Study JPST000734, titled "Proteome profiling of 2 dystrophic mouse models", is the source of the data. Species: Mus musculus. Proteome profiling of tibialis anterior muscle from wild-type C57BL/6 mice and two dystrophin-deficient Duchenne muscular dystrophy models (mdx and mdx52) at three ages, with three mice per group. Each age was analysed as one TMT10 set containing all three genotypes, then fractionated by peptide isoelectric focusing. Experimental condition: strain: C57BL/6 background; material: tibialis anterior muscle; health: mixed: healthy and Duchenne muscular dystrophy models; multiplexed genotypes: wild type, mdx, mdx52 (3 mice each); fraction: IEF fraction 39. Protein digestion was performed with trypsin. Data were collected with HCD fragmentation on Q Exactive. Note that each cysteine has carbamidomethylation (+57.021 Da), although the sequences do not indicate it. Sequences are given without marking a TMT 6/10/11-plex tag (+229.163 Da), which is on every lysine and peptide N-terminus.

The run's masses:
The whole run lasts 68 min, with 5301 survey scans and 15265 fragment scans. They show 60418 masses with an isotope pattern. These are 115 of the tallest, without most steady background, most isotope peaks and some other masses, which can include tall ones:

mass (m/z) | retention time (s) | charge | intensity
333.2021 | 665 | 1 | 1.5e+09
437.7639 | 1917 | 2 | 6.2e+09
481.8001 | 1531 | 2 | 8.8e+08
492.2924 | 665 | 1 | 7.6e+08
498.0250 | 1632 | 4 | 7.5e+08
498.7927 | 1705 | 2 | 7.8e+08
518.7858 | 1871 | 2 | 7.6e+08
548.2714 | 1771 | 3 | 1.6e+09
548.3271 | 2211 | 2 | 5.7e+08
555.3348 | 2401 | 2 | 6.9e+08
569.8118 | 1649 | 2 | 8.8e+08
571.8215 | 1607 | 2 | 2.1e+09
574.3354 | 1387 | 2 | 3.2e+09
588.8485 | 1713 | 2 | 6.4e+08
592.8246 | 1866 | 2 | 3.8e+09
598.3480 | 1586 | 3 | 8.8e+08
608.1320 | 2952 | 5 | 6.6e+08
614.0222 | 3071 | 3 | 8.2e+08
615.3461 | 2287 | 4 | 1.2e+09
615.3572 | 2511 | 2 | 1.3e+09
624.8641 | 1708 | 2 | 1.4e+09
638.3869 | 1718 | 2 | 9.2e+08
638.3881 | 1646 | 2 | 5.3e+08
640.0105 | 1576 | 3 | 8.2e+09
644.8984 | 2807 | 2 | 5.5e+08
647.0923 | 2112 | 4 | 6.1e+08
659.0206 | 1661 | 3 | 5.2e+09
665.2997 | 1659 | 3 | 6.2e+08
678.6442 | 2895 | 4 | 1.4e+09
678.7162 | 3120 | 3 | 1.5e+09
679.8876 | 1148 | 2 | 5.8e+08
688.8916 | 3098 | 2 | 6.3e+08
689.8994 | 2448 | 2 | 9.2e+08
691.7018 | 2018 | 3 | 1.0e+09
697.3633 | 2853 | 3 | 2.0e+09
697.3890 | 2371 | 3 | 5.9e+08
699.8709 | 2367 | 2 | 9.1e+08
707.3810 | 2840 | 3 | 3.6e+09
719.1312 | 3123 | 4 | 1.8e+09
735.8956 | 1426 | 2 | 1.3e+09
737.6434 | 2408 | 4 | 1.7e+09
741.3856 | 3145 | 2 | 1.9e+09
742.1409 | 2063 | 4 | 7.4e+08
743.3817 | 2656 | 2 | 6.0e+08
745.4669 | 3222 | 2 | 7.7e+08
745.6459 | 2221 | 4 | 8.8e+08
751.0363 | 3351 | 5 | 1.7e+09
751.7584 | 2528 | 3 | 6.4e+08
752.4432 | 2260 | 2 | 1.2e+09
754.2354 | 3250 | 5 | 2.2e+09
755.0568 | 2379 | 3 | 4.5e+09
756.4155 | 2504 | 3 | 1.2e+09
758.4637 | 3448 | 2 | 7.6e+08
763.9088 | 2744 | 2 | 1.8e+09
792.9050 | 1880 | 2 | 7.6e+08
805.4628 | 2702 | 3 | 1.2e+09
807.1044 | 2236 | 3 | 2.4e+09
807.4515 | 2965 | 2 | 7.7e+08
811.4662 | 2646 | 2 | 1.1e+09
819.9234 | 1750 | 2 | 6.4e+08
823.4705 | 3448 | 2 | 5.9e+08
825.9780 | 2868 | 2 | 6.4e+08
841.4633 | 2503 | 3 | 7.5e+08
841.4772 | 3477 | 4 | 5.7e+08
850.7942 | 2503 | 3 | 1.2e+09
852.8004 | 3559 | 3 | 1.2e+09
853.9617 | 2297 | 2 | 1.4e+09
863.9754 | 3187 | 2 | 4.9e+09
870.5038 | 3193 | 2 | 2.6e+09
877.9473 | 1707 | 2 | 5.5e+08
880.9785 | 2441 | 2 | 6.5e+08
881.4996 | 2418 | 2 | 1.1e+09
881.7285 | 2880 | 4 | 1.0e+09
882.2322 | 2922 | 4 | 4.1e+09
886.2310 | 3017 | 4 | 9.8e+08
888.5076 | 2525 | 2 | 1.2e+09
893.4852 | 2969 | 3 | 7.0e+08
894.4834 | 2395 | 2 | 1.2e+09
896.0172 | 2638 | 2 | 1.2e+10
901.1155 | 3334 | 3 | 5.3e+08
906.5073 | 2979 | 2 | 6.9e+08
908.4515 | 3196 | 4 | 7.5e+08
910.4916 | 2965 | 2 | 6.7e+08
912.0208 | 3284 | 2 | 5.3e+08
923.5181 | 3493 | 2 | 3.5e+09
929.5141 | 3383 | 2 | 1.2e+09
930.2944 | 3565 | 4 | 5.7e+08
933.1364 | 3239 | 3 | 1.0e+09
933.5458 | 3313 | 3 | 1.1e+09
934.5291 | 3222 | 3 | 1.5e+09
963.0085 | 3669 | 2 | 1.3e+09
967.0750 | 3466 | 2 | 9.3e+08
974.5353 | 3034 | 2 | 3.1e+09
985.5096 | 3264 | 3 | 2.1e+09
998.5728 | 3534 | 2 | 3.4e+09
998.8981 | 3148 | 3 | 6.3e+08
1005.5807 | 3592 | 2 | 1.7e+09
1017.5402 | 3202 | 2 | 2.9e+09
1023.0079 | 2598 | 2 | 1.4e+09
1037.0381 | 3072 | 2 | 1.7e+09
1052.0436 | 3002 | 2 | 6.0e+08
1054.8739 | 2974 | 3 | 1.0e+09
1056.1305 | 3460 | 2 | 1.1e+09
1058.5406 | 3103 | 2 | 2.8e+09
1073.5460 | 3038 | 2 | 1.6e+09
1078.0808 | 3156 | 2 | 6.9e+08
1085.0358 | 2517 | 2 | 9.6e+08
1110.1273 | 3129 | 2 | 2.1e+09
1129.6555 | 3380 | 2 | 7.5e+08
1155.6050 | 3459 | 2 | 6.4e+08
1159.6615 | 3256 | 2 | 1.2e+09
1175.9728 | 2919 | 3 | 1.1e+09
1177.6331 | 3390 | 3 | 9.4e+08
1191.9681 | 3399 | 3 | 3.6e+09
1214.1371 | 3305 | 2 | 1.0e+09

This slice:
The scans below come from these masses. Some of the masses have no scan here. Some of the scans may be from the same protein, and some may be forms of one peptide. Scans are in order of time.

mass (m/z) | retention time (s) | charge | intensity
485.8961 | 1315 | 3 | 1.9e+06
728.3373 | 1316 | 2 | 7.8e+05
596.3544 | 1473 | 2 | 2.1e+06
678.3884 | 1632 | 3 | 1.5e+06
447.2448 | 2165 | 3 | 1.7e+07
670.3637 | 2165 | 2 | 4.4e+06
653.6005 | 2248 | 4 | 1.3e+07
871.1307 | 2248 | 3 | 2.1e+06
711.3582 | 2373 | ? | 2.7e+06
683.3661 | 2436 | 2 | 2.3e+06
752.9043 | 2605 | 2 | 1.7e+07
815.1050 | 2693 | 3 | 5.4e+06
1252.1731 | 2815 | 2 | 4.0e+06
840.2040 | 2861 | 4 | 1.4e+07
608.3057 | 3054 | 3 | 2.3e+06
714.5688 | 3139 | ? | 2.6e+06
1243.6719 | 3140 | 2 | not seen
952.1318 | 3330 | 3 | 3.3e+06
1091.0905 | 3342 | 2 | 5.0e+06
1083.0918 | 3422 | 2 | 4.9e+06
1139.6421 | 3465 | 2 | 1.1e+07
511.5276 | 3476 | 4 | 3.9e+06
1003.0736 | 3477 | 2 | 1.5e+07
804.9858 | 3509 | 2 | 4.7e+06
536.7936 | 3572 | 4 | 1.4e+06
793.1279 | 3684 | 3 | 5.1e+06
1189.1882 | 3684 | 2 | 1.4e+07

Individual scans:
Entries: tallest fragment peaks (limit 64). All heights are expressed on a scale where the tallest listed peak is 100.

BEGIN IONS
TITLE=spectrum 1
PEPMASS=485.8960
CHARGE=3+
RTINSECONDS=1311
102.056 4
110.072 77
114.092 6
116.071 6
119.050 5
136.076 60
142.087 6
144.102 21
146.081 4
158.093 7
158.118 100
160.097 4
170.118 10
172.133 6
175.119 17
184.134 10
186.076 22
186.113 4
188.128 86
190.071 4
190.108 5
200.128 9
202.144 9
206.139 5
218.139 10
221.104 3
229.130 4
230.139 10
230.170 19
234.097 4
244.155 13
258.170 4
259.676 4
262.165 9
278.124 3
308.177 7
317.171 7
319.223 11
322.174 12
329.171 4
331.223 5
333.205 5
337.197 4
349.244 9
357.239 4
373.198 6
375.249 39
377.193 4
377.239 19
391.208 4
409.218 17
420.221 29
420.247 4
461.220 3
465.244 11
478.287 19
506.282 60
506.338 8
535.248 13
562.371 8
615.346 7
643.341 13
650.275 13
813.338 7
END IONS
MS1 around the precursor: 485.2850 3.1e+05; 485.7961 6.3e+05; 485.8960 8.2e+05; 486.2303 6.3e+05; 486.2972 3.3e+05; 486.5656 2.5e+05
Fragment assignments: 102.06 [imm(E)]; 110.07 [imm(H)]; 136.08 [imm(Y)]; 158.09 [y1-NH3]; 175.12 [y1]; 229.13 [y2-NH3]; 230.17 [whole tag]; 322.17 [b3^2]; 349.24 [a1]; 377.24 [b1]; 420.22 [y4]; 461.22 [b5^2]; 478.29 [a2]; 506.28 [b2]; 535.25 [y5]; 615.35 [a3]; 643.34 [b3]; 650.28 [y6]; 813.34 [y7]
Likeliest peptide: FEHYDDSSAR
Probability: 0.99
Source protein: Cardiomyopathy-associated protein 5 (Cmya5, Q70KF4)

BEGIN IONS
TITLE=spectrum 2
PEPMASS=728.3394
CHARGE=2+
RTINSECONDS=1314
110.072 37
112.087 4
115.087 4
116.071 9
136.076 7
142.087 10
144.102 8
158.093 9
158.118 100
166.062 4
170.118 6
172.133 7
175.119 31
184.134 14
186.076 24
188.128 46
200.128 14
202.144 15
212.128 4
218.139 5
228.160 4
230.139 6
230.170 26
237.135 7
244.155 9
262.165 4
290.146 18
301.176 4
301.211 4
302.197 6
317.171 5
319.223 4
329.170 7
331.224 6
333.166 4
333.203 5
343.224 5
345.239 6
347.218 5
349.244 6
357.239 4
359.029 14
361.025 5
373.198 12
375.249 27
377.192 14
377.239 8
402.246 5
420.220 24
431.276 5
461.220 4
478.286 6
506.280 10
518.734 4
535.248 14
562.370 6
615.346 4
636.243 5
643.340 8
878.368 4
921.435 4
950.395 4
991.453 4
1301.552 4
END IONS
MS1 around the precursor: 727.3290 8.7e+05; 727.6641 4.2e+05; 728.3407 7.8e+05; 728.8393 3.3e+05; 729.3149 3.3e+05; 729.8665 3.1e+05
Same neutral mass as scan 1, at another charge and at about the same time. Shared peaks include that scan's b1, b2, b3, b5^2, y1, y4 and y5.
Fragment assignments: 110.07 [imm(H)]; 112.09 [imm(R-NH3)]; 136.08 [imm(Y)]; 158.09 [y1-NH3]; 175.12 [y1]; 230.17 [whole tag]; 349.24 [a1]; 377.24 [b1]; 420.22 [y4]; 461.22 [b5^2]; 478.29 [a2]; 506.28 [b2]; 518.73 [b6^2]; 535.25 [y5]; 615.35 [a3]; 643.34 [b3]; 921.44 [b5]; 950.40 [y8]
Likeliest peptide: FEHYDDSSAR
Probability: 0.99
Source protein: Cardiomyopathy-associated protein 5 (Cmya5, Q70KF4)

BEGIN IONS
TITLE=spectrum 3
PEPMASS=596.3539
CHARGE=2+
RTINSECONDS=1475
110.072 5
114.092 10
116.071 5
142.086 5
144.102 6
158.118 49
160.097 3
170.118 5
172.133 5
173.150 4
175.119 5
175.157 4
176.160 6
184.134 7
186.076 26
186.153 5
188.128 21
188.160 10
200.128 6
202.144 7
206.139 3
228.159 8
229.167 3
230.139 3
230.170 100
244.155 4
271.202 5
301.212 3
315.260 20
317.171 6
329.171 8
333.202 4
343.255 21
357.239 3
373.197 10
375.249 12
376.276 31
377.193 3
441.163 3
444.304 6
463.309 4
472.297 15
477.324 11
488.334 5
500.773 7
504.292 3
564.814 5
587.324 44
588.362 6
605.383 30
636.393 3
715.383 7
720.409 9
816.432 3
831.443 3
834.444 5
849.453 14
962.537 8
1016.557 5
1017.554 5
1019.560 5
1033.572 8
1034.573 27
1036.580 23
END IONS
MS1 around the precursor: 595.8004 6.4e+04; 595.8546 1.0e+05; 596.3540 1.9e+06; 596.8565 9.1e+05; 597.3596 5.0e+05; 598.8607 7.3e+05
Fragment assignments: 230.17 [whole tag]; 315.26 [a1]; 343.26 [b1]; 376.28 [y1]; 444.30 [a2]; 463.31 [y2]; 472.30 [b2]; 720.41 [y5]; 816.43 [b6]; 831.44 [y6-H2O]; 849.45 [y6]
Likeliest peptide: LES[Dehydrated]TSSK
Probability: 0.35
Other possibilities: LESTS[Dehydrated]SK [0.35]; LEST[Dehydrated]SSK [0.15]; another sequence or form [0.15]
Same sequence; the site is what is uncertain.
Source protein: E3 ubiquitin-protein ligase RBBP6 (Rbbp6, P97868)

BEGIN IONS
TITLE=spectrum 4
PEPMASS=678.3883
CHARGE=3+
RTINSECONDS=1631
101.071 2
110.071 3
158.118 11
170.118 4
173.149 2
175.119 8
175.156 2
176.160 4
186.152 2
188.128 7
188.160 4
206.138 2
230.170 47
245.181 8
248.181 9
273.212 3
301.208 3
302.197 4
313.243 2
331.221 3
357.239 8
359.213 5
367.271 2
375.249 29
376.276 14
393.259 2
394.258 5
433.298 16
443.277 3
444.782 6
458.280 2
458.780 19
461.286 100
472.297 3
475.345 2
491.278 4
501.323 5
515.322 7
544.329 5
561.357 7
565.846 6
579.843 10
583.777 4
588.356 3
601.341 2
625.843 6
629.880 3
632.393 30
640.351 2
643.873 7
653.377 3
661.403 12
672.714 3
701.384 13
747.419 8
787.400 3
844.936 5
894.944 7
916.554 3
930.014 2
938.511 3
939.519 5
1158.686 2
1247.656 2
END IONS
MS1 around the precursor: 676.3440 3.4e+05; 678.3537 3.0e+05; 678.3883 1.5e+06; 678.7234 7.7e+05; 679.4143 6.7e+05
Fragment assignments: 101.07 [imm(Q)]; 230.17 [whole tag]; 273.21 [a1]; 301.21 [b1]; 376.28 [y1]; 394.26 [b3^2]; 433.30 [y2]; 458.78 [b4^2]; 515.32 [b5^2]; 544.33 [y3-NH3]; 561.36 [y3]; 579.84 [b6^2]; 632.39 [y4]; 643.87 [b7^2]; 672.71 [precursor-NH3^3]; 701.38 [b8^2]; 747.42 [y5]; 916.55 [b4]; 1158.69 [b6]
Likeliest peptide: AKEELEQN[Deamidated]AQGK
Probability: 0.99
Source protein: Cardiomyopathy-associated protein 5 (Cmya5, Q70KF4)

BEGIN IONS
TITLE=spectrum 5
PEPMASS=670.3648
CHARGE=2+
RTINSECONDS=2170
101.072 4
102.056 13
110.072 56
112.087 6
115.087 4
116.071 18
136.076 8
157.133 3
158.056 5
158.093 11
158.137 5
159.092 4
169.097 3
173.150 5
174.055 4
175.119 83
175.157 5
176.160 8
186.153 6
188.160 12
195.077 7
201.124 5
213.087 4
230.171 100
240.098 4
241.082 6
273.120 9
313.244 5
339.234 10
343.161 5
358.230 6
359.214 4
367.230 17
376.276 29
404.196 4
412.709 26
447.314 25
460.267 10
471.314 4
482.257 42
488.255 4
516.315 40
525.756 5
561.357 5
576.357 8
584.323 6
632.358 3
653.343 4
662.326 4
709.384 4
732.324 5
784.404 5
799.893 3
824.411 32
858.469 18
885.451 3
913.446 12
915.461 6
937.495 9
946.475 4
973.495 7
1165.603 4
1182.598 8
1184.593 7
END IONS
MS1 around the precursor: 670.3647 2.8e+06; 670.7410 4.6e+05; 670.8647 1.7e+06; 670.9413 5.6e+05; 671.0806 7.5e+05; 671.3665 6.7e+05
Fragment assignments: 110.07 [imm(H)]; 112.09 [imm(R-NH3)]; 158.09 [y1-NH3]; 175.12 [y1]; 230.17 [whole tag]; 273.12 [y2-NH3]; 339.23 [a1]; 343.16 [internal DLN]; 367.23 [b1]; 404.20 [b5-NH3^2]; 412.71 [b5^2]; 482.26 [b2]; 516.32 [y4]; 709.38 [b4]; 824.41 [b5]; 858.47 [y7]; 937.50 [b6]; 973.50 [y8]; 1165.60 [b8]
Likeliest peptide: HDLNDLIDR
Probability: 0.99
Source protein: Threonine synthase-like 2 (Thnsl2, Q80W22)

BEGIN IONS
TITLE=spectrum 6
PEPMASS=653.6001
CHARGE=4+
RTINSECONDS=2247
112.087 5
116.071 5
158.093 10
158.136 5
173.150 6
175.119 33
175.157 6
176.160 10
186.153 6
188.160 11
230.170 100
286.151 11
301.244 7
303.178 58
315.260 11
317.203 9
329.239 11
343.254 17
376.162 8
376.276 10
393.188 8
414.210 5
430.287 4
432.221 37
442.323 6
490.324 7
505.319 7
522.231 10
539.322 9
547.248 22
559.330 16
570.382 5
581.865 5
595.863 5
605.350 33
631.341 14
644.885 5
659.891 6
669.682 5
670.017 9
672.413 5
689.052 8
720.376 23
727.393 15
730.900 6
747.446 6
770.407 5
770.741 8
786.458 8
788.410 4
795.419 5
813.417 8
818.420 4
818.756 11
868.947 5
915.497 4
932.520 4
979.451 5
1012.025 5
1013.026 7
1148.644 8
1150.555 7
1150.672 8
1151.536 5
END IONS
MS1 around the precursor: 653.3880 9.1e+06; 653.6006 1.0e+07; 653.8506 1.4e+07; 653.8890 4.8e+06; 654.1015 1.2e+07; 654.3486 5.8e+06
Fragment assignments: 112.09 [imm(R-NH3)]; 158.09 [y1-NH3]; 175.12 [y1]; 230.17 [whole tag]; 286.15 [y2-NH3]; 303.18 [y2]; 315.26 [a1]; 343.25 [b1]; 414.21 [y3-H2O]; 432.22 [y3]; 490.32 [b2]; 539.32 [b5^2]; 547.25 [y4]; 595.86 [b6^2]; 605.35 [b3]; 631.34 [y11^3]; 659.89 [b7^2]; 669.68 [y12^3]; 670.02 [y12^3 iso1]; 689.05 [b11^3]; 720.38 [b4]; 727.39 [b12^3]; 770.41 [b13^3]; 770.74 [b13^3 iso1]; 788.41 [b9-NH3^2]
Likeliest peptide: LFDDKLQNCKDDEQR
Probability: 0.99
Source protein: Oxysterol-binding protein-related protein 9 (Osbpl9, A2A8Z1)

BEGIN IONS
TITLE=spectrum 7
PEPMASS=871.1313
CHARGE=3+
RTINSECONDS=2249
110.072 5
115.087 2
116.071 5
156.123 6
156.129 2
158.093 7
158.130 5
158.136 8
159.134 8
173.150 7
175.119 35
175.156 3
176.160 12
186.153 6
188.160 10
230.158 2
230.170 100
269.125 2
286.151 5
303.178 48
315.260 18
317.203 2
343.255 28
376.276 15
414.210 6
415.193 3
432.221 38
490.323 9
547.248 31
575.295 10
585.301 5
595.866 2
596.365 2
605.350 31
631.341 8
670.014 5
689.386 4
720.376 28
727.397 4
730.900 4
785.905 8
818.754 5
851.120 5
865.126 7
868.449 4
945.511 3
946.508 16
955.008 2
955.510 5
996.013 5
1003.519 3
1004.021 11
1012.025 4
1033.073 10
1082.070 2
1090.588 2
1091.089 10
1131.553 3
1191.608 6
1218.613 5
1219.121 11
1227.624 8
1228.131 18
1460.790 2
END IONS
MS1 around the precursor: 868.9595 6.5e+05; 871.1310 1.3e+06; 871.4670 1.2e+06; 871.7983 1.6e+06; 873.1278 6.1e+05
The same neutral mass as scan 6, in a different charge state and at about the same time. The peaks in common include that scan's b2, b3, b4, b6^2, y1, y2, y3 and y4.
Fragment assignments: 158.09 [y1-NH3]; 175.12 [y1]; 230.17 [whole tag]; 286.15 [y2-NH3]; 303.18 [y2]; 315.26 [a1]; 343.26 [b1]; 414.21 [y3-H2O]; 415.19 [y3-NH3]; 432.22 [y3]; 490.32 [b2]; 547.25 [y4]; 595.87 [b6^2]; 596.37 [b6^2 iso1]; 605.35 [b3]; 720.38 [b4]; 865.13 [precursor-H2O^3]; 946.51 [y11^2]; 1004.02 [y12^2]; 1033.07 [b11^2]; 1082.07 [b12-NH3^2]; 1090.59 [b12^2]
Likeliest peptide: LFDDKLQNCKDDEQR
Probability: 0.99
Source protein: Oxysterol-binding protein-related protein 9 (Osbpl9, A2A8Z1)

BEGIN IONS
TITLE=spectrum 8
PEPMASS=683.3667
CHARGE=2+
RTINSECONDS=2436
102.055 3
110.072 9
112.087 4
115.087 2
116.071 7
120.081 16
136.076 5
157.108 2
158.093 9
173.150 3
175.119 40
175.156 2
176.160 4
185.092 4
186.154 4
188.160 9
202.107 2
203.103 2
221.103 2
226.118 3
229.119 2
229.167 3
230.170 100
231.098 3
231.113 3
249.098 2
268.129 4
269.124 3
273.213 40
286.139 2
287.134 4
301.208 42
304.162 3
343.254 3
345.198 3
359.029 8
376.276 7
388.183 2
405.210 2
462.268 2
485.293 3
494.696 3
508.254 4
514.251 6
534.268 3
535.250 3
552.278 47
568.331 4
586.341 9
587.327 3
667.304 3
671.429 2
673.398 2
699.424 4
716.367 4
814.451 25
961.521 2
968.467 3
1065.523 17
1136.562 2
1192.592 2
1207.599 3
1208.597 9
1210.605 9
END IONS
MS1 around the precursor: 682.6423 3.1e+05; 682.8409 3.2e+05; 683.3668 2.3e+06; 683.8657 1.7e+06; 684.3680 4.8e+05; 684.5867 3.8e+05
Fragment assignments: 102.06 [imm(E)]; 112.09 [imm(R-NH3)]; 120.08 [imm(F)]; 157.11 [y1-H2O]; 158.09 [y1-NH3]; 175.12 [y1]; 185.09 [internal PS]; 203.10 [internal TE-CO]; 229.12 [internal LD]; 230.17 [whole tag]; 231.10 [internal TE]; 268.13 [internal PST-H2O]; 273.21 [a1]; 286.14 [internal PST]; 287.13 [y2-NH3]; 301.21 [b1]; 304.16 [y2]; 388.18 [y3-NH3]; 405.21 [y3]; 485.29 [b3]; 514.25 [internal PSTLD]; 534.27 [y4-H2O]; 535.25 [y4-NH3]; 552.28 [y4]; 568.33 [b4-H2O]; 586.34 [b4]; 667.30 [y5]; 671.43 [a5]; 699.42 [b5]; 814.45 [b6]; 961.52 [b7]; 968.47 [y8]; 1065.52 [y9]
Likeliest peptide: APSTLDFTER
Probability: 0.99
Source protein: Synaptojanin-1 (Synj1, Q8CHC4)

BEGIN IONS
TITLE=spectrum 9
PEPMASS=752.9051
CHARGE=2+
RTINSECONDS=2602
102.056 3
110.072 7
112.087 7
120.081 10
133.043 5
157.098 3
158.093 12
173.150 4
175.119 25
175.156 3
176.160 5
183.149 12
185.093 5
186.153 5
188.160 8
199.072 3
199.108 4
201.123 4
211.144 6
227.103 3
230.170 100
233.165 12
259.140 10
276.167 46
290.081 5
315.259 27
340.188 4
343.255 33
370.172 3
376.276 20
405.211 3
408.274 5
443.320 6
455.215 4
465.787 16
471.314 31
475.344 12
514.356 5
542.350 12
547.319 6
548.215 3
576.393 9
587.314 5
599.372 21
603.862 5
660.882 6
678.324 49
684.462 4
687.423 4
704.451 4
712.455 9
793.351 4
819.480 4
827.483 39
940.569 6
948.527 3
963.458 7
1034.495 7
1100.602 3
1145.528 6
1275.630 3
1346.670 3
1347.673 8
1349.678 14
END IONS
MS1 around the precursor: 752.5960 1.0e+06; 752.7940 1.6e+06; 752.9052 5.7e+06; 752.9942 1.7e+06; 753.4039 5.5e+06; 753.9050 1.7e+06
Fragment assignments: 102.06 [imm(E)]; 112.09 [imm(R-NH3)]; 133.04 [imm(C(cam))]; 158.09 [y1-NH3]; 175.12 [y1]; 230.17 [whole tag]; 259.14 [y2-NH3]; 276.17 [y2]; 290.08 [internal CE]; 315.26 [a1]; 343.26 [b1]; 405.21 [y3]; 443.32 [a2]; 471.31 [b2]; 514.36 [a3]; 542.35 [b3]; 548.22 [y4-NH3]; 599.37 [b4]; 678.32 [y5]; 684.46 [a5]; 712.46 [b5]; 793.35 [y6]; 827.48 [b6]; 940.57 [b7]; 963.46 [y8]; 1034.50 [y9]; 1100.60 [b8]; 1145.53 [y10-NH3]
Likeliest peptide: LQAGIDLCETR
Probability: 0.99
Source protein: Isoaspartyl peptidase/L-asparaginase (Asrgl1, Q8C0M9)

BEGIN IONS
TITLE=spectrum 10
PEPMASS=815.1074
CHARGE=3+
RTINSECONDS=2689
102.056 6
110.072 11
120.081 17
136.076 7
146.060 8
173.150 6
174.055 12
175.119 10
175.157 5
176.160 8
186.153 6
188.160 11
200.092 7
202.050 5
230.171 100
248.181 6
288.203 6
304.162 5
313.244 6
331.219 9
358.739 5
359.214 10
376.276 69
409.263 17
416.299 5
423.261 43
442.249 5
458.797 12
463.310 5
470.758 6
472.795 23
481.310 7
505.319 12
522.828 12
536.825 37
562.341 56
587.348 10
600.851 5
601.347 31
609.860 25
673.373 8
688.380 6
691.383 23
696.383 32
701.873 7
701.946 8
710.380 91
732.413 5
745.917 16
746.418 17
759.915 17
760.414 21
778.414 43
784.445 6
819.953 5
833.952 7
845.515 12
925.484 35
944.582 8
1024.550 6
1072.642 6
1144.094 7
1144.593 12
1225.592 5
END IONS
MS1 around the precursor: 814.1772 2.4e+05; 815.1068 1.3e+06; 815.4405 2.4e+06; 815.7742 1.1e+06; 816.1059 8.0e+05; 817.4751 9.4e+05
Fragment assignments: 102.06 [imm(E)]; 120.08 [imm(F)]; 230.17 [whole tag]; 331.22 [a1]; 358.74 [b2^2]; 359.21 [b1]; 376.28 [y1]; 423.26 [b3^2]; 472.80 [b4^2]; 505.32 [y2]; 536.83 [b5^2]; 562.34 [y3]; 601.35 [b6^2]; 673.37 [y4-H2O]; 691.38 [y4]; 701.87 [b7-NH3^2]; 710.38 [b7^2]; 759.92 [b8^2]; 760.41 [b8^2 iso1]; 778.41 [y5]; 845.52 [b3]; 925.48 [y6]; 944.58 [b4]; 1024.55 [y7]; 1072.64 [b5]; 1225.59 [y8-NH3]
Likeliest peptide: EKEVQEW[Dioxidation]VFSEGEK
Probability: 0.90
Source protein: Cardiomyopathy-associated protein 5 (Cmya5, Q70KF4)

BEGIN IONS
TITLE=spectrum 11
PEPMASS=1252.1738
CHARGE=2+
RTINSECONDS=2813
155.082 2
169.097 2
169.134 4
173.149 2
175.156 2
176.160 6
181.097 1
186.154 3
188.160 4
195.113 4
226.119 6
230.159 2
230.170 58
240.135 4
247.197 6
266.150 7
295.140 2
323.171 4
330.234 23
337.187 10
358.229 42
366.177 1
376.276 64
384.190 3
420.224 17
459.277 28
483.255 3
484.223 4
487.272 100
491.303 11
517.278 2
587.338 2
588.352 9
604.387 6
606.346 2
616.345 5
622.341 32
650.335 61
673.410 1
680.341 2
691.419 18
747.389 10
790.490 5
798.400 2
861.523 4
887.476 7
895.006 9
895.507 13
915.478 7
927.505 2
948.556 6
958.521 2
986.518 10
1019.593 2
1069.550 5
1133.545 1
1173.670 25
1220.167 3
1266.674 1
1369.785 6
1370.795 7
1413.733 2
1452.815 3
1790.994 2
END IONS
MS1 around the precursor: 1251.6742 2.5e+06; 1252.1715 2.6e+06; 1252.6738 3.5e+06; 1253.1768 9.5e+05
Fragment assignments: 155.08 [internal PG]; 169.10 [internal PA]; 195.11 [internal PP]; 226.12 [internal PGA]; 230.17 [whole tag]; 240.14 [internal PAA]; 266.15 [internal PPA]; 330.23 [a1]; 337.19 [internal PPAA]; 358.23 [b1]; 376.28 [y1]; 384.19 [internal PGASA]; 459.28 [a2]; 483.26 [internal PGASAV]; 484.22 [internal PPAAM[Oxidation]]; 487.27 [b2]; 491.30 [y2]; 587.34 [y10^2]; 604.39 [y3]; 622.34 [a3]; 650.34 [b3]; 673.41 [y4-H2O]; 691.42 [y4]; 747.39 [b4]; 790.49 [y5]; 861.52 [y6]; 915.48 [b6]; 948.56 [y7]; 958.52 [a7]; 986.52 [b7]; 1019.59 [y8]; 1069.55 [b8-CH4SO]; 1133.55 [b8]; 1173.67 [y10]; 1369.79 [y12]; 1370.80 [y12 iso1]
Likeliest peptide: QEYPPAAM[Oxidation]PVPGASAVSLDK as its M+1 isotope
Probability: 0.99
Source protein: Cardiomyopathy-associated protein 5 (Cmya5, Q70KF4)

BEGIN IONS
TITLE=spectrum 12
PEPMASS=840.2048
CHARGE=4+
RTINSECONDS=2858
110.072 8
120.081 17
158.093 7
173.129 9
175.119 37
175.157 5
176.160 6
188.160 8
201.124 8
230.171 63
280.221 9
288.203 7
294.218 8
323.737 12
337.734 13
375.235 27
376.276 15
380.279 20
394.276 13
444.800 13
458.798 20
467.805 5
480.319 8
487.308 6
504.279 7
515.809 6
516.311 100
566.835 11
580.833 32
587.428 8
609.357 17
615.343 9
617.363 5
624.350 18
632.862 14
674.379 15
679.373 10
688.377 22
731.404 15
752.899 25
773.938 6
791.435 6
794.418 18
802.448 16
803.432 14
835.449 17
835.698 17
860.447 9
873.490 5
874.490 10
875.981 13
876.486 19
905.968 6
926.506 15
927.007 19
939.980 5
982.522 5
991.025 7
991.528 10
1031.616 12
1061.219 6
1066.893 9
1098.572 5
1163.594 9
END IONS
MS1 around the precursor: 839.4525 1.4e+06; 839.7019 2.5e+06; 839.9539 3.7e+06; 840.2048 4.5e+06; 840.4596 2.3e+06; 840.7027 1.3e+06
Fragment assignments: 120.08 [imm(F)]; 158.09 [y1-NH3]; 173.13 [internal SL-CO]; 175.12 [y1]; 201.12 [internal SL]; 230.17 [whole tag]; 288.20 [y2]; 294.22 [b1^2]; 337.73 [b2^2]; 375.24 [y3]; 394.28 [b3^2]; 458.80 [b4^2]; 487.31 [internal EK]; 504.28 [y4]; 516.31 [b5^2]; 580.83 [b6^2]; 587.43 [b1]; 609.36 [y8^2]; 615.34 [b7-H2O^2]; 617.36 [y5]; 624.35 [b7^2]; 679.37 [b8-H2O^2]; 688.38 [b8^2]; 731.40 [y6]; 752.90 [b9^2]; 773.94 [y11^2]; 794.42 [b10-H2O^2]; 802.45 [y12^2]; 835.45 [precursor-NH3^4]; 835.70 [precursor-NH3^4 iso1]; 860.45 [y7]; 875.98 [y13^2]; 876.49 [y13^2 iso1]; 926.51 [y14^2]; 927.01 [y14^2 iso1]; 939.98 [b13-H2O^2]; 982.52 [y15-NH3^2]; 991.03 [y15^2]; 991.53 [y15^2 iso1]; 1031.62 [b5]; 1098.57 [y17^2]
Likeliest peptide: KSLEDESQETFGSLEKENLESLR as its M+2 isotope
Probability: 0.99
Source protein: Nestin (Nes, Q6P5H2)

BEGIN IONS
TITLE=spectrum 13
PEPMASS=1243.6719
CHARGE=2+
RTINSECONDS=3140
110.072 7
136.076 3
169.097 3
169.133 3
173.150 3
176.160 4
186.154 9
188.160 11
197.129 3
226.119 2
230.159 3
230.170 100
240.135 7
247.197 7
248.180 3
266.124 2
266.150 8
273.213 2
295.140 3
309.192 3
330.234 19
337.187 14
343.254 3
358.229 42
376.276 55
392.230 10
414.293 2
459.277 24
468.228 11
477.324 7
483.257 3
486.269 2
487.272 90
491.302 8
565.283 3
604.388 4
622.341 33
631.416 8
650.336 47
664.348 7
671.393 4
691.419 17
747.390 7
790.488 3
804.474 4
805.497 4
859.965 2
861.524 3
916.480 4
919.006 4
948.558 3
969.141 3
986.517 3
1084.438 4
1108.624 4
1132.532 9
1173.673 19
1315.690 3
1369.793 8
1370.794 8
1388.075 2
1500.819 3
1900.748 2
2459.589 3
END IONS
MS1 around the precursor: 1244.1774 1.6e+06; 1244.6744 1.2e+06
Fragment assignments: 136.08 [imm(Y)]; 169.10 [internal PA]; 169.13 [internal PV-CO]; 197.13 [internal PV]; 226.12 [internal PGA]; 230.17 [whole tag]; 240.14 [internal PAA]; 266.15 [internal PPA]; 330.23 [a1]; 337.19 [internal PPAA]; 358.23 [b1]; 376.28 [y1]; 459.28 [a2]; 468.23 [internal PPAAM]; 483.26 [internal PGASAV]; 487.27 [b2]; 491.30 [y2]; 565.28 [internal PPAAMP]; 604.39 [y3]; 622.34 [a3]; 650.34 [b3]; 691.42 [y4]; 747.39 [b4]; 790.49 [y5]; 861.52 [y6]; 919.01 [y17^2]; 948.56 [y7]; 986.52 [b7]; 1173.67 [y10]; 1369.79 [y12]; 1370.79 [y12 iso1]; 1500.82 [y13]
Likeliest peptide: QEYPPAAMPVPGASAVSLDK
Probability: 0.99
Source protein: Cardiomyopathy-associated protein 5 (Cmya5, Q70KF4)

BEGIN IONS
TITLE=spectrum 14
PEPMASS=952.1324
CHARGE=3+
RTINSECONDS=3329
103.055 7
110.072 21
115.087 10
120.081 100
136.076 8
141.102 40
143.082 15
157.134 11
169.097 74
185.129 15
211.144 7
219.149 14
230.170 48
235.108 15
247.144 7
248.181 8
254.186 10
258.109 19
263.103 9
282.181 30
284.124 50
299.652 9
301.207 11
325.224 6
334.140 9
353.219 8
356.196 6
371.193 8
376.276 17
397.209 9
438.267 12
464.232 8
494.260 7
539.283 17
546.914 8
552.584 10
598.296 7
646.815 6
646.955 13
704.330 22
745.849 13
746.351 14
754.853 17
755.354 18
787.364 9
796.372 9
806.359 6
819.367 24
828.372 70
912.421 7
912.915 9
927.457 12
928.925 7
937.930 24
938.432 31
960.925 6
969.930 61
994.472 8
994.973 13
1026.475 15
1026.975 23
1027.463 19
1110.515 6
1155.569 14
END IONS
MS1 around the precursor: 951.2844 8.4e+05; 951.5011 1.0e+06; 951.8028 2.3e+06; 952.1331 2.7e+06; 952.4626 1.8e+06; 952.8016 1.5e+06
Fragment assignments: 110.07 [imm(H)]; 120.08 [imm(F)]; 230.17 [whole tag]; 247.14 [y2-H2O]; 258.11 [internal AAD]; 282.18 [internal LPA]; 284.12 [internal PAD]; 299.65 [b3^2]; 301.21 [b1]; 334.14 [internal ADF]; 353.22 [internal PAIA]; 356.20 [b4^2]; 371.19 [internal IAAD]; 397.21 [internal PADL]; 438.27 [b2]; 464.23 [b6^2]; 494.26 [internal PADLP]; 539.28 [internal PAIAAD]; 598.30 [b3]; 646.82 [b9^2]; 704.33 [b10^2]; 745.85 [b11-H2O^2]; 746.35 [b11-H2O^2 iso1]; 754.85 [b11^2]; 755.35 [b11^2 iso1]; 819.37 [b12-H2O^2]; 828.37 [b12^2]; 912.42 [b14^2]; 912.92 [b14^2 iso1]; 927.46 [b6]; 960.93 [b15-H2O^2]; 969.93 [b15^2]; 1026.48 [b16^2]; 1026.98 [b16^2 iso1]; 1110.52 [b18^2]; 1155.57 [b8]
Likeliest peptide: AHCLSEVEHDTM[Oxidation]PADLPAIAADFV
Probability: 0.90
Source protein: Albumin (Alb, P07724)

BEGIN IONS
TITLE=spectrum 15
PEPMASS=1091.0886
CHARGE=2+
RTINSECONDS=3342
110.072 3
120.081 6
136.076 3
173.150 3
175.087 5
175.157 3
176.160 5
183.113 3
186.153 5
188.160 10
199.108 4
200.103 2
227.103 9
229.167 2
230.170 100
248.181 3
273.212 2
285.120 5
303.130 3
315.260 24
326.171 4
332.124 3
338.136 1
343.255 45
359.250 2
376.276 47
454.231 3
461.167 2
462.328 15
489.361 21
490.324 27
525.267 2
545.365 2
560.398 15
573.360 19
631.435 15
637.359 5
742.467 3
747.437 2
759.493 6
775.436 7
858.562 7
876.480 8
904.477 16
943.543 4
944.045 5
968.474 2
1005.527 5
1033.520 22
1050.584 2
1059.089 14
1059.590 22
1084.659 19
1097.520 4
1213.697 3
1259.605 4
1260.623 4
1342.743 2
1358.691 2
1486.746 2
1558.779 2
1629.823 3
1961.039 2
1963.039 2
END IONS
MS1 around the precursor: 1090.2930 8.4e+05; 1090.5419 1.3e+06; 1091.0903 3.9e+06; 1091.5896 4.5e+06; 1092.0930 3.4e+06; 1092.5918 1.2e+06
Fragment assignments: 120.08 [imm(F)]; 199.11 [internal EP-CO]; 200.10 [internal QA]; 227.10 [internal EP]; 230.17 [whole tag]; 315.26 [a1]; 326.17 [internal PEV]; 332.12 [internal W[Oxidation]E]; 343.26 [b1]; 359.25 [y1-NH3]; 376.28 [y1]; 454.23 [internal PEVQ]; 461.17 [internal W[Oxidation]EE]; 462.33 [a2]; 489.36 [y2]; 490.32 [b2]; 525.27 [internal PEVQA]; 560.40 [y3]; 573.36 [b3-CH4SO]; 631.44 [y4]; 637.36 [b3]; 742.47 [y5-NH3]; 759.49 [y5]; 775.44 [b4-CH4SO]; 858.56 [y6]; 904.48 [b5-CH4SO]; 968.47 [b5]; 1033.52 [b6-CH4SO]; 1059.09 [precursor-CH4SO^2]; 1059.59 [precursor-CH4SO^2 iso1]; 1084.66 [y8]; 1097.52 [b6]; 1213.70 [y9]; 1342.74 [y10]; 1358.69 [b9-CH4SO]; 1486.75 [b10-CH4SO]
Likeliest peptide: LFM[Oxidation]W[Oxidation]EEPEVQAALK
Probability: 0.90
Source protein: C->U-editing enzyme APOBEC-2 (Apobec2, Q9WV35)

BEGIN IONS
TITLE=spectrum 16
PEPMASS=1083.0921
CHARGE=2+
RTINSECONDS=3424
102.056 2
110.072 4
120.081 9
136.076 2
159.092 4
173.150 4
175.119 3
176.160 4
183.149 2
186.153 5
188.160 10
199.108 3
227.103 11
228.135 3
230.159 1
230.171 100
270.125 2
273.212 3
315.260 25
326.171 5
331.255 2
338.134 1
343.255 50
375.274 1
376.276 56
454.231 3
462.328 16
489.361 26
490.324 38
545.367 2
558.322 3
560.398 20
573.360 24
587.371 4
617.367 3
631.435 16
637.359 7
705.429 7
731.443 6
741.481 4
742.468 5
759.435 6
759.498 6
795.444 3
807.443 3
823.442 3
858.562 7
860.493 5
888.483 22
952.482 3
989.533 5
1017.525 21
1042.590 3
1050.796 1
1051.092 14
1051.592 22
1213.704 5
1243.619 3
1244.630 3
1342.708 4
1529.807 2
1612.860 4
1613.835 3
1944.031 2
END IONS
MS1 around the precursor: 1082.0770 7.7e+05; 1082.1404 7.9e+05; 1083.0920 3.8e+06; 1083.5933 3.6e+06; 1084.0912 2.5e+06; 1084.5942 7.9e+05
Compared with scan 15, this peptide measures about 15.99 Da lighter. Shared peaks include that scan's b3, y1, y2, y3, y4, y5, y6 and y9. Shifted by that mass: scan 15's b5 to 952.48.
Fragment assignments: 102.06 [imm(E)]; 120.08 [imm(F)]; 159.09 [imm(W)]; 199.11 [internal EP-CO]; 227.10 [internal EP]; 228.14 [internal VQ]; 230.17 [whole tag]; 315.26 [a1]; 326.17 [internal PEV]; 343.26 [b1]; 376.28 [y1]; 454.23 [internal PEVQ]; 462.33 [a2]; 489.36 [y2]; 490.32 [b2]; 560.40 [y3]; 573.36 [b3-CH4SO]; 631.44 [y4]; 637.36 [b3]; 742.47 [y5-NH3]; 759.50 [y5]; 795.44 [a4]; 823.44 [b4]; 858.56 [y6]; 888.48 [b5-CH4SO]; 952.48 [b5]; 1017.53 [b6-CH4SO]; 1051.09 [precursor-CH4SO^2]; 1051.59 [precursor-CH4SO^2 iso1]; 1213.70 [y9]; 1243.62 [b8-CH4SO]; 1244.63 [b8-CH4SO iso1]
Likeliest peptide: LFM[Oxidation]WEEPEVQAALK
Probability: 0.99
Source protein: C->U-editing enzyme APOBEC-2 (Apobec2, Q9WV35)

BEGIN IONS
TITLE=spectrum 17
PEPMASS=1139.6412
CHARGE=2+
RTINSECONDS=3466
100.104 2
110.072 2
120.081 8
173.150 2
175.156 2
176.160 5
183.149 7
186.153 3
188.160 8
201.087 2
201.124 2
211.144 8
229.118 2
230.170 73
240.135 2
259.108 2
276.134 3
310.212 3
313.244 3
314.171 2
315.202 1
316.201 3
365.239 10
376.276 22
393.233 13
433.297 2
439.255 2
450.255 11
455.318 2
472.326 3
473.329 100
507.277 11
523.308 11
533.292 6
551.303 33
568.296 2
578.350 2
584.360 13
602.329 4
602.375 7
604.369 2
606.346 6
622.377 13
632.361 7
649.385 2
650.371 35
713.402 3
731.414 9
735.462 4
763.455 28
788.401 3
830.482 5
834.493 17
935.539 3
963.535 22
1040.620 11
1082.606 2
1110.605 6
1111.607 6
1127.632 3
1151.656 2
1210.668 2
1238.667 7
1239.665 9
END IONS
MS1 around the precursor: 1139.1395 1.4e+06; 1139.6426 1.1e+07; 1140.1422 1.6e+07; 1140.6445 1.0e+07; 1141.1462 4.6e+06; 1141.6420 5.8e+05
Fragment assignments: 120.08 [imm(F)]; 183.15 [internal PL-CO]; 201.09 [internal AE]; 201.12 [internal TV]; 211.14 [internal PL]; 229.12 [internal VE]; 230.17 [whole tag]; 276.13 [internal FQ]; 310.21 [internal PLV]; 314.17 [internal LAE]; 365.24 [a1]; 376.28 [y1]; 393.23 [b1]; 439.26 [internal PLVE]; 450.26 [b2]; 455.32 [y2-H2O]; 473.33 [y2]; 523.31 [a3]; 533.29 [b3-H2O]; 551.30 [b3]; 568.30 [internal PLVEE]; 584.36 [y3-H2O]; 602.38 [y3]; 622.38 [a4]; 632.36 [b4-H2O]; 650.37 [b4]; 713.40 [y4-H2O]; 731.41 [y4]; 735.46 [a5]; 763.46 [b5]; 830.48 [y5]; 834.49 [b6]; 935.54 [a7]; 963.54 [b7]; 1040.62 [y7]; 1082.61 [a8]; 1110.61 [b8]; 1111.61 [b8 iso1]; 1151.66 [y8-NH3]; 1210.67 [a9]; 1238.67 [b9]; 1239.67 [b9 iso1]
Likeliest peptide: YGTVLAEFQPLVEEPK
Probability: 0.99
Source protein: Albumin (Alb, P07724)

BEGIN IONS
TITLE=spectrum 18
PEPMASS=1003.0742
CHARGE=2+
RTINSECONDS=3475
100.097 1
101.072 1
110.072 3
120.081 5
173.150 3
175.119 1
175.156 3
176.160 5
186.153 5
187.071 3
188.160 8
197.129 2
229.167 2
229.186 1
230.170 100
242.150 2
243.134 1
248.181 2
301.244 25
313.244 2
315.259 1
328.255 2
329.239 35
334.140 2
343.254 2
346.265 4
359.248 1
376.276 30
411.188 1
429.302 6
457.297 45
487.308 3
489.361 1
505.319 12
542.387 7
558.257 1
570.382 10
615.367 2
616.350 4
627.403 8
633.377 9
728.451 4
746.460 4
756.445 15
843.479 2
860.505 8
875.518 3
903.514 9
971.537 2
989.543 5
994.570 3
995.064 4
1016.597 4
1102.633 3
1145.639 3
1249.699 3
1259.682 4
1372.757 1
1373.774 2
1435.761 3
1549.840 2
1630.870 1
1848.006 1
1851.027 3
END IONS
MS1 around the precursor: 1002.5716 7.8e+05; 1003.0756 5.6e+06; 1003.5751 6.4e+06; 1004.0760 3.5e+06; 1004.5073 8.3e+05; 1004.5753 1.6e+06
Fragment assignments: 101.07 [imm(Q)]; 120.08 [imm(F)]; 187.07 [internal GE]; 230.17 [whole tag]; 242.15 [internal QL]; 243.13 [internal LE]; 301.24 [a1]; 329.24 [b1]; 334.14 [internal GEF]; 359.25 [y1-NH3]; 376.28 [y1]; 429.30 [a2]; 457.30 [b2]; 487.31 [y2-H2O]; 505.32 [y2]; 542.39 [a3]; 570.38 [b3]; 615.37 [y3-H2O]; 616.35 [y3-NH3]; 627.40 [b4]; 633.38 [y3]; 728.45 [y4-H2O]; 746.46 [y4]; 756.45 [b5]; 843.48 [y5-NH3]; 860.51 [y5]; 875.52 [a6]; 903.51 [b6]; 971.54 [y6-H2O]; 989.54 [y6]; 1016.60 [b7]; 1102.63 [y7]; 1145.64 [b8]; 1249.70 [y8]; 1259.68 [b9]; 1372.76 [b10]; 1435.76 [y10]
Likeliest peptide: VQLGEFLENLQEK
Probability: 0.99
Source protein: Cardiomyopathy-associated protein 5 (Cmya5, Q70KF4)

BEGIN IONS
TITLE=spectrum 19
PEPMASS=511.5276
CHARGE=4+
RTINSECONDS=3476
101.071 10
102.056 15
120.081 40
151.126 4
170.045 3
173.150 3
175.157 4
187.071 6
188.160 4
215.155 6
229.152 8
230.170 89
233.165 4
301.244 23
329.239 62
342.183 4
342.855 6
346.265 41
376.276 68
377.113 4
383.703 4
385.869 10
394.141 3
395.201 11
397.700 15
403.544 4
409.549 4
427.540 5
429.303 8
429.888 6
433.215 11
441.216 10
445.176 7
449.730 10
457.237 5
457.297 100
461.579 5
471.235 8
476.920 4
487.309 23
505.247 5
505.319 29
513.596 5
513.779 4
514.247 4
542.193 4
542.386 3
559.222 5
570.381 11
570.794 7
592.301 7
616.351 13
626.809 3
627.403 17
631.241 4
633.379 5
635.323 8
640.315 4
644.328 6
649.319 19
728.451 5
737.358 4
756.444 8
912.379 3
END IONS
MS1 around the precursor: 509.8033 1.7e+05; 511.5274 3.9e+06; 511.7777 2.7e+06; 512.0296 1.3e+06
Against scan 18, the neutral mass is about 37.95 Da heavier. The peaks in common include scan 18's b1, b2, b3, b4, b5, y1, y2 and y3.
Fragment assignments: 101.07 [imm(Q)]; 102.06 [imm(E)]; 120.08 [imm(F)]; 187.07 [internal GE]; 230.17 [whole tag]; 301.24 [a1]; 329.24 [b1]; 376.28 [y1]; 429.30 [a2]; 457.30 [b2]; 487.31 [y2-H2O]; 505.25 [y6-H2O^2]; 505.32 [y2]; 514.25 [y6^2]; 542.19 [internal FLE[Cation:Ca]N]; 542.39 [a3]; 570.38 [b3]; 570.79 [y7^2]; 616.35 [y3-NH3]; 627.40 [b4]; 633.38 [y3]; 635.32 [y8-H2O^2]; 644.33 [y8^2]; 728.45 [y4-H2O]; 737.36 [y10^2]; 756.44 [b5]
Likeliest peptide: VQLGEFLENLQEK + a calcium ion in place of two protons (+37.947 Da) (site open)
Probability: 0.90
Source protein: Cardiomyopathy-associated protein 5 (Cmya5, Q70KF4)

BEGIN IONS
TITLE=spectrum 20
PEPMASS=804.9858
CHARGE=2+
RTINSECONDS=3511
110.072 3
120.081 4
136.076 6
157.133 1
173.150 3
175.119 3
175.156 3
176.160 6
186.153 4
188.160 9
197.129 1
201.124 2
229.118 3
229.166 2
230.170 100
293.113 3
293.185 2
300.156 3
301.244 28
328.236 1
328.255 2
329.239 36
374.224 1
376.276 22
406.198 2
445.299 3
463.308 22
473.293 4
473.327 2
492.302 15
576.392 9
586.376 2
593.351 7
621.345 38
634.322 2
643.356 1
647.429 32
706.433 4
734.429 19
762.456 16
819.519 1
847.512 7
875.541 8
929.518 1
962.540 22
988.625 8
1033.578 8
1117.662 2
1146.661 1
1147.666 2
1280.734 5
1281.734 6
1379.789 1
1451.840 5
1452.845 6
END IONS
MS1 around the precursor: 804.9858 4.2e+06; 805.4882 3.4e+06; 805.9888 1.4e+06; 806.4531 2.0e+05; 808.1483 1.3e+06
Fragment assignments: 136.08 [imm(Y)]; 201.12 [internal LS]; 229.12 [internal ID]; 230.17 [whole tag]; 293.11 [internal YE]; 300.16 [internal IDA]; 301.24 [a1]; 329.24 [b1]; 376.28 [y1]; 406.20 [internal YEL]; 445.30 [y2-H2O]; 463.31 [y2]; 492.30 [b2]; 576.39 [y3]; 593.35 [a3]; 621.35 [b3]; 647.43 [y4]; 706.43 [a4]; 734.43 [b4]; 762.46 [y5]; 819.52 [a5]; 847.51 [b5]; 875.54 [y6]; 962.54 [b6]; 988.63 [y7]; 1033.58 [b7]; 1117.66 [y8]; 1146.66 [b8]; 1280.73 [y9]; 1281.73 [y9 iso1]
Likeliest peptide: VYELIDALSK
Probability: 0.99
Source protein: Rabenosyn-5 (Rbsn, Q80Y56)

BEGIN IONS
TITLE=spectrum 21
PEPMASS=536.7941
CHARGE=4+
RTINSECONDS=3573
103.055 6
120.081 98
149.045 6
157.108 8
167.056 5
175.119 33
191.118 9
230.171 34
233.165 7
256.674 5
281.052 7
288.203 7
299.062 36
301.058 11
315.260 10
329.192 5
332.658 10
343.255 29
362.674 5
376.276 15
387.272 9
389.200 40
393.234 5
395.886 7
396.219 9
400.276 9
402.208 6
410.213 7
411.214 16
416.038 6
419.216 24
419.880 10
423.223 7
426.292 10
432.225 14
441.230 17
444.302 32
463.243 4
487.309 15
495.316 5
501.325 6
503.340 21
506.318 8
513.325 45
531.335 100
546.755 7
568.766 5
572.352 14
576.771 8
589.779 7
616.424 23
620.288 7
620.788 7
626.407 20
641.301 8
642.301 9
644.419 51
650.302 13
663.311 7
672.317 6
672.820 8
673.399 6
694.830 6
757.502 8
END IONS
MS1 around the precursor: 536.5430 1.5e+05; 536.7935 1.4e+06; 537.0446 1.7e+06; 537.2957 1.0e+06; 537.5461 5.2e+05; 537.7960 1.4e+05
Fragment assignments: 120.08 [imm(F)]; 157.11 [y1-H2O]; 175.12 [y1]; 230.17 [whole tag]; 288.20 [y2]; 315.26 [a1]; 343.26 [b1]; 387.27 [y3]; 426.29 [b2-H2O]; 444.30 [b2]; 503.34 [a3]; 513.33 [b3-H2O]; 531.34 [b3]; 572.35 [y5]; 616.42 [a4]; 626.41 [b4-H2O]; 644.42 [b4]; 673.40 [y6]; 757.50 [b5]
Likeliest peptide: LTSIIFAEDITTGQVLR with a calcium ion in place of two protons (+37.947 Da) (unlocalised)
Probability: 0.90
Source protein: Nuclear pore membrane glycoprotein 210 (Nup210, Q9QY81)

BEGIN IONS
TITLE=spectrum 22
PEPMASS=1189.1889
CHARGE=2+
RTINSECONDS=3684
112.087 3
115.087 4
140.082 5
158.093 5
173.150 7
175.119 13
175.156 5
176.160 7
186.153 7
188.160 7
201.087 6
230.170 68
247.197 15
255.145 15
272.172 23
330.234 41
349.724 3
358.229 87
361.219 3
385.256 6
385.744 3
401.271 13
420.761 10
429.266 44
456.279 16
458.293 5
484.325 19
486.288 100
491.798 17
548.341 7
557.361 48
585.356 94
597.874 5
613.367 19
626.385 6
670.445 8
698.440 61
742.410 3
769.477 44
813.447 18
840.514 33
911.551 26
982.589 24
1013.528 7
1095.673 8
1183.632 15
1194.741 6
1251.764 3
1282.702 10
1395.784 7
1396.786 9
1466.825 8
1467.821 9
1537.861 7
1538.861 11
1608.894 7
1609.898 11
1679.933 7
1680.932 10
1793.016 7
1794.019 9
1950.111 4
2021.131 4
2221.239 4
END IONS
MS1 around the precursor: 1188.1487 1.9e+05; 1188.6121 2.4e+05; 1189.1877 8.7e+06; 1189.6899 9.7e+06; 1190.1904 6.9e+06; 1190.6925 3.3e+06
Fragment assignments: 112.09 [imm(R-NH3)]; 158.09 [y1-NH3]; 175.12 [y1]; 201.09 [internal AE]; 230.17 [whole tag]; 255.15 [y2-NH3]; 272.17 [y2]; 330.23 [a1]; 358.23 [b1]; 385.26 [y3]; 401.27 [a2]; 429.27 [b2]; 458.29 [a3]; 484.33 [y4]; 486.29 [b3]; 557.36 [a4]; 585.36 [b4]; 613.37 [y5]; 670.45 [a5]; 698.44 [b5]; 742.41 [y6]; 769.48 [b6]; 813.45 [y7]; 840.51 [b7]; 911.55 [b8]; 982.59 [b9]; 1013.53 [y9]; 1095.67 [b10]; 1183.63 [y11]; 1194.74 [b11]; 1251.76 [b12]; 1282.70 [y12]; 1395.78 [y13]; 1396.79 [y13 iso1]; 1466.83 [y14]; 1467.82 [y14 iso1]; 1537.86 [y15]; 1538.86 [y15 iso1]; 1608.89 [y16]; 1609.90 [y16 iso1]; 1679.93 [y17]; 1680.93 [y17 iso1]; 1793.02 [y18]; 1794.02 [y18 iso1]
Likeliest peptide: QAGVLAAAALVGLAEAEEVLPR
Probability: 0.99
Source protein: L-threonine aldolase (Tha1, Q6XPS7)

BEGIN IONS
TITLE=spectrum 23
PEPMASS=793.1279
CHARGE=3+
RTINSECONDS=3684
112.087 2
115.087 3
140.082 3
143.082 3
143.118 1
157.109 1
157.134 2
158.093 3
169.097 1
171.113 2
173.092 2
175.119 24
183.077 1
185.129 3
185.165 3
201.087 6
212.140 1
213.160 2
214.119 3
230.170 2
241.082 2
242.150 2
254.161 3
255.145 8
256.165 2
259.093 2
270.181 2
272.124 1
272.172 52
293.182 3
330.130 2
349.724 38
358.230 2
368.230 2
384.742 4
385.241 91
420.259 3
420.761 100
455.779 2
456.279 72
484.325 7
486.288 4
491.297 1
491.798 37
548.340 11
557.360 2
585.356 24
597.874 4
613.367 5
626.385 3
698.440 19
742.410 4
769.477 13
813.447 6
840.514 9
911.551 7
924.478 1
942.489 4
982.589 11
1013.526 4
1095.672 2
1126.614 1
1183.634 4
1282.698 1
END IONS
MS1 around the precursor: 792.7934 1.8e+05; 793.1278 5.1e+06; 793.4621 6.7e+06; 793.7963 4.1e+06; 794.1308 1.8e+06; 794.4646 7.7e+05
Same neutral mass as scan 22, at another charge and at about the same time. Shared peaks include that scan's y2, y4, y5, y6, y7, y9, y11 and y12.
Fragment assignments: 112.09 [imm(R-NH3)]; 157.11 [y1-H2O]; 158.09 [y1-NH3]; 175.12 [y1]; 214.12 [internal AAA]; 230.17 [whole tag]; 242.15 [internal GLA]; 254.16 [y2-H2O]; 255.15 [y2-NH3]; 256.17 [internal LAA]; 270.18 [internal GVL]; 272.12 [internal AEA]; 272.17 [y2]; 330.13 [internal EAE]; 358.23 [b1]; 368.23 [y3-NH3]; 484.33 [y4]; 486.29 [b3]; 557.36 [a4]; 585.36 [b4]; 613.37 [y5]; 698.44 [b5]; 742.41 [y6]; 769.48 [b6]; 813.45 [y7]; 840.51 [b7]; 911.55 [b8]; 924.48 [y8-H2O]; 942.49 [y8]; 982.59 [b9]; 1013.53 [y9]; 1095.67 [b10]; 1126.61 [y10]; 1183.63 [y11]; 1282.70 [y12]
Likeliest peptide: QAGVLAAAALVGLAEAEEVLPR
Probability: 0.99
Source protein: L-threonine aldolase (Tha1, Q6XPS7)

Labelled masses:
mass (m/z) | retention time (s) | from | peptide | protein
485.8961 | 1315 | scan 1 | FEHYDDSSAR | Cmya5
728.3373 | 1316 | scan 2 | FEHYDDSSAR | Cmya5
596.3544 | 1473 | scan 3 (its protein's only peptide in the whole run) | LES[Dehydrated]TSSK (site uncertain) | Rbbp6 (rests on one peptide)
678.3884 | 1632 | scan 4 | AKEELEQN[Deamidated]AQGK | Cmya5
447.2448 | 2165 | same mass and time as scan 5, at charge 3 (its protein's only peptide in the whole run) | HDLNDLIDR | Thnsl2 (rests on one peptide)
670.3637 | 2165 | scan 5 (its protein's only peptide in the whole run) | HDLNDLIDR | Thnsl2 (rests on one peptide)
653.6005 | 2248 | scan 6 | LFDDKLQNCKDDEQR | Osbpl9
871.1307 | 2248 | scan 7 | LFDDKLQNCKDDEQR | Osbpl9
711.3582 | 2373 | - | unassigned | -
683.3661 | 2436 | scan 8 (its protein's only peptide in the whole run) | APSTLDFTER | Synj1 (rests on one peptide)
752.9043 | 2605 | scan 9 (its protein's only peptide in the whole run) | LQAGIDLCETR | Asrgl1 (rests on one peptide)
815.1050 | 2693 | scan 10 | EKEVQEW[Dioxidation]VFSEGEK | Cmya5
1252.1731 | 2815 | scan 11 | QEYPPAAM[Oxidation]PVPGASAVSLDK as its M+1 isotope | Cmya5
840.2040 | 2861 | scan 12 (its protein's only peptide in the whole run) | KSLEDESQETFGSLEKENLESLR as its M+2 isotope | Nes (rests on one peptide)
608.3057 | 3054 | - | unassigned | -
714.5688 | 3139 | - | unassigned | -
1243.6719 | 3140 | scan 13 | QEYPPAAMPVPGASAVSLDK | Cmya5
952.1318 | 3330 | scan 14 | AHCLSEVEHDTM[Oxidation]PADLPAIAADFV | Alb
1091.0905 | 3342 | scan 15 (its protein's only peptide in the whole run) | LFM[Oxidation]W[Oxidation]EEPEVQAALK | Apobec2 (rests on one peptide)
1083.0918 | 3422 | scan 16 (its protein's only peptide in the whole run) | LFM[Oxidation]WEEPEVQAALK | Apobec2 (rests on one peptide)
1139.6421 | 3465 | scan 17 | YGTVLAEFQPLVEEPK | Alb
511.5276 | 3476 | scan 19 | VQLGEFLENLQEK, carrying a calcium ion in place of two protons (+37.947 Da) at an undetermined site | Cmya5
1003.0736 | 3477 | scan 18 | VQLGEFLENLQEK | Cmya5
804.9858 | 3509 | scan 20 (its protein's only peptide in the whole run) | VYELIDALSK | Rbsn (rests on one peptide)
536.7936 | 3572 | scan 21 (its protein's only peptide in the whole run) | LTSIIFAEDITTGQVLR with a calcium ion in place of two protons (+37.947 Da) (unlocalised) | Nup210 (rests on one peptide)
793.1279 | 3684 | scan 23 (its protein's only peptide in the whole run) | QAGVLAAAALVGLAEAEEVLPR | Tha1 (rests on one peptide)
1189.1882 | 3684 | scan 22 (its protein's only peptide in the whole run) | QAGVLAAAALVGLAEAEEVLPR | Tha1 (rests on one peptide)

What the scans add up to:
- Scans 1, 2, 4, 10, 11, 13, 18 and 19: 5 peptides of Cardiomyopathy-associated protein 5 (Cmya5, Q70KF4). These scans cover residues 387-398, 2321-2354, 3217-3229 and 3355-3364 of its 3739 residues.
- Scans 14 and 17: 2 peptides of Albumin (Alb, P07724). These scans cover residues 311-334 and 394-409 of its 608 residues.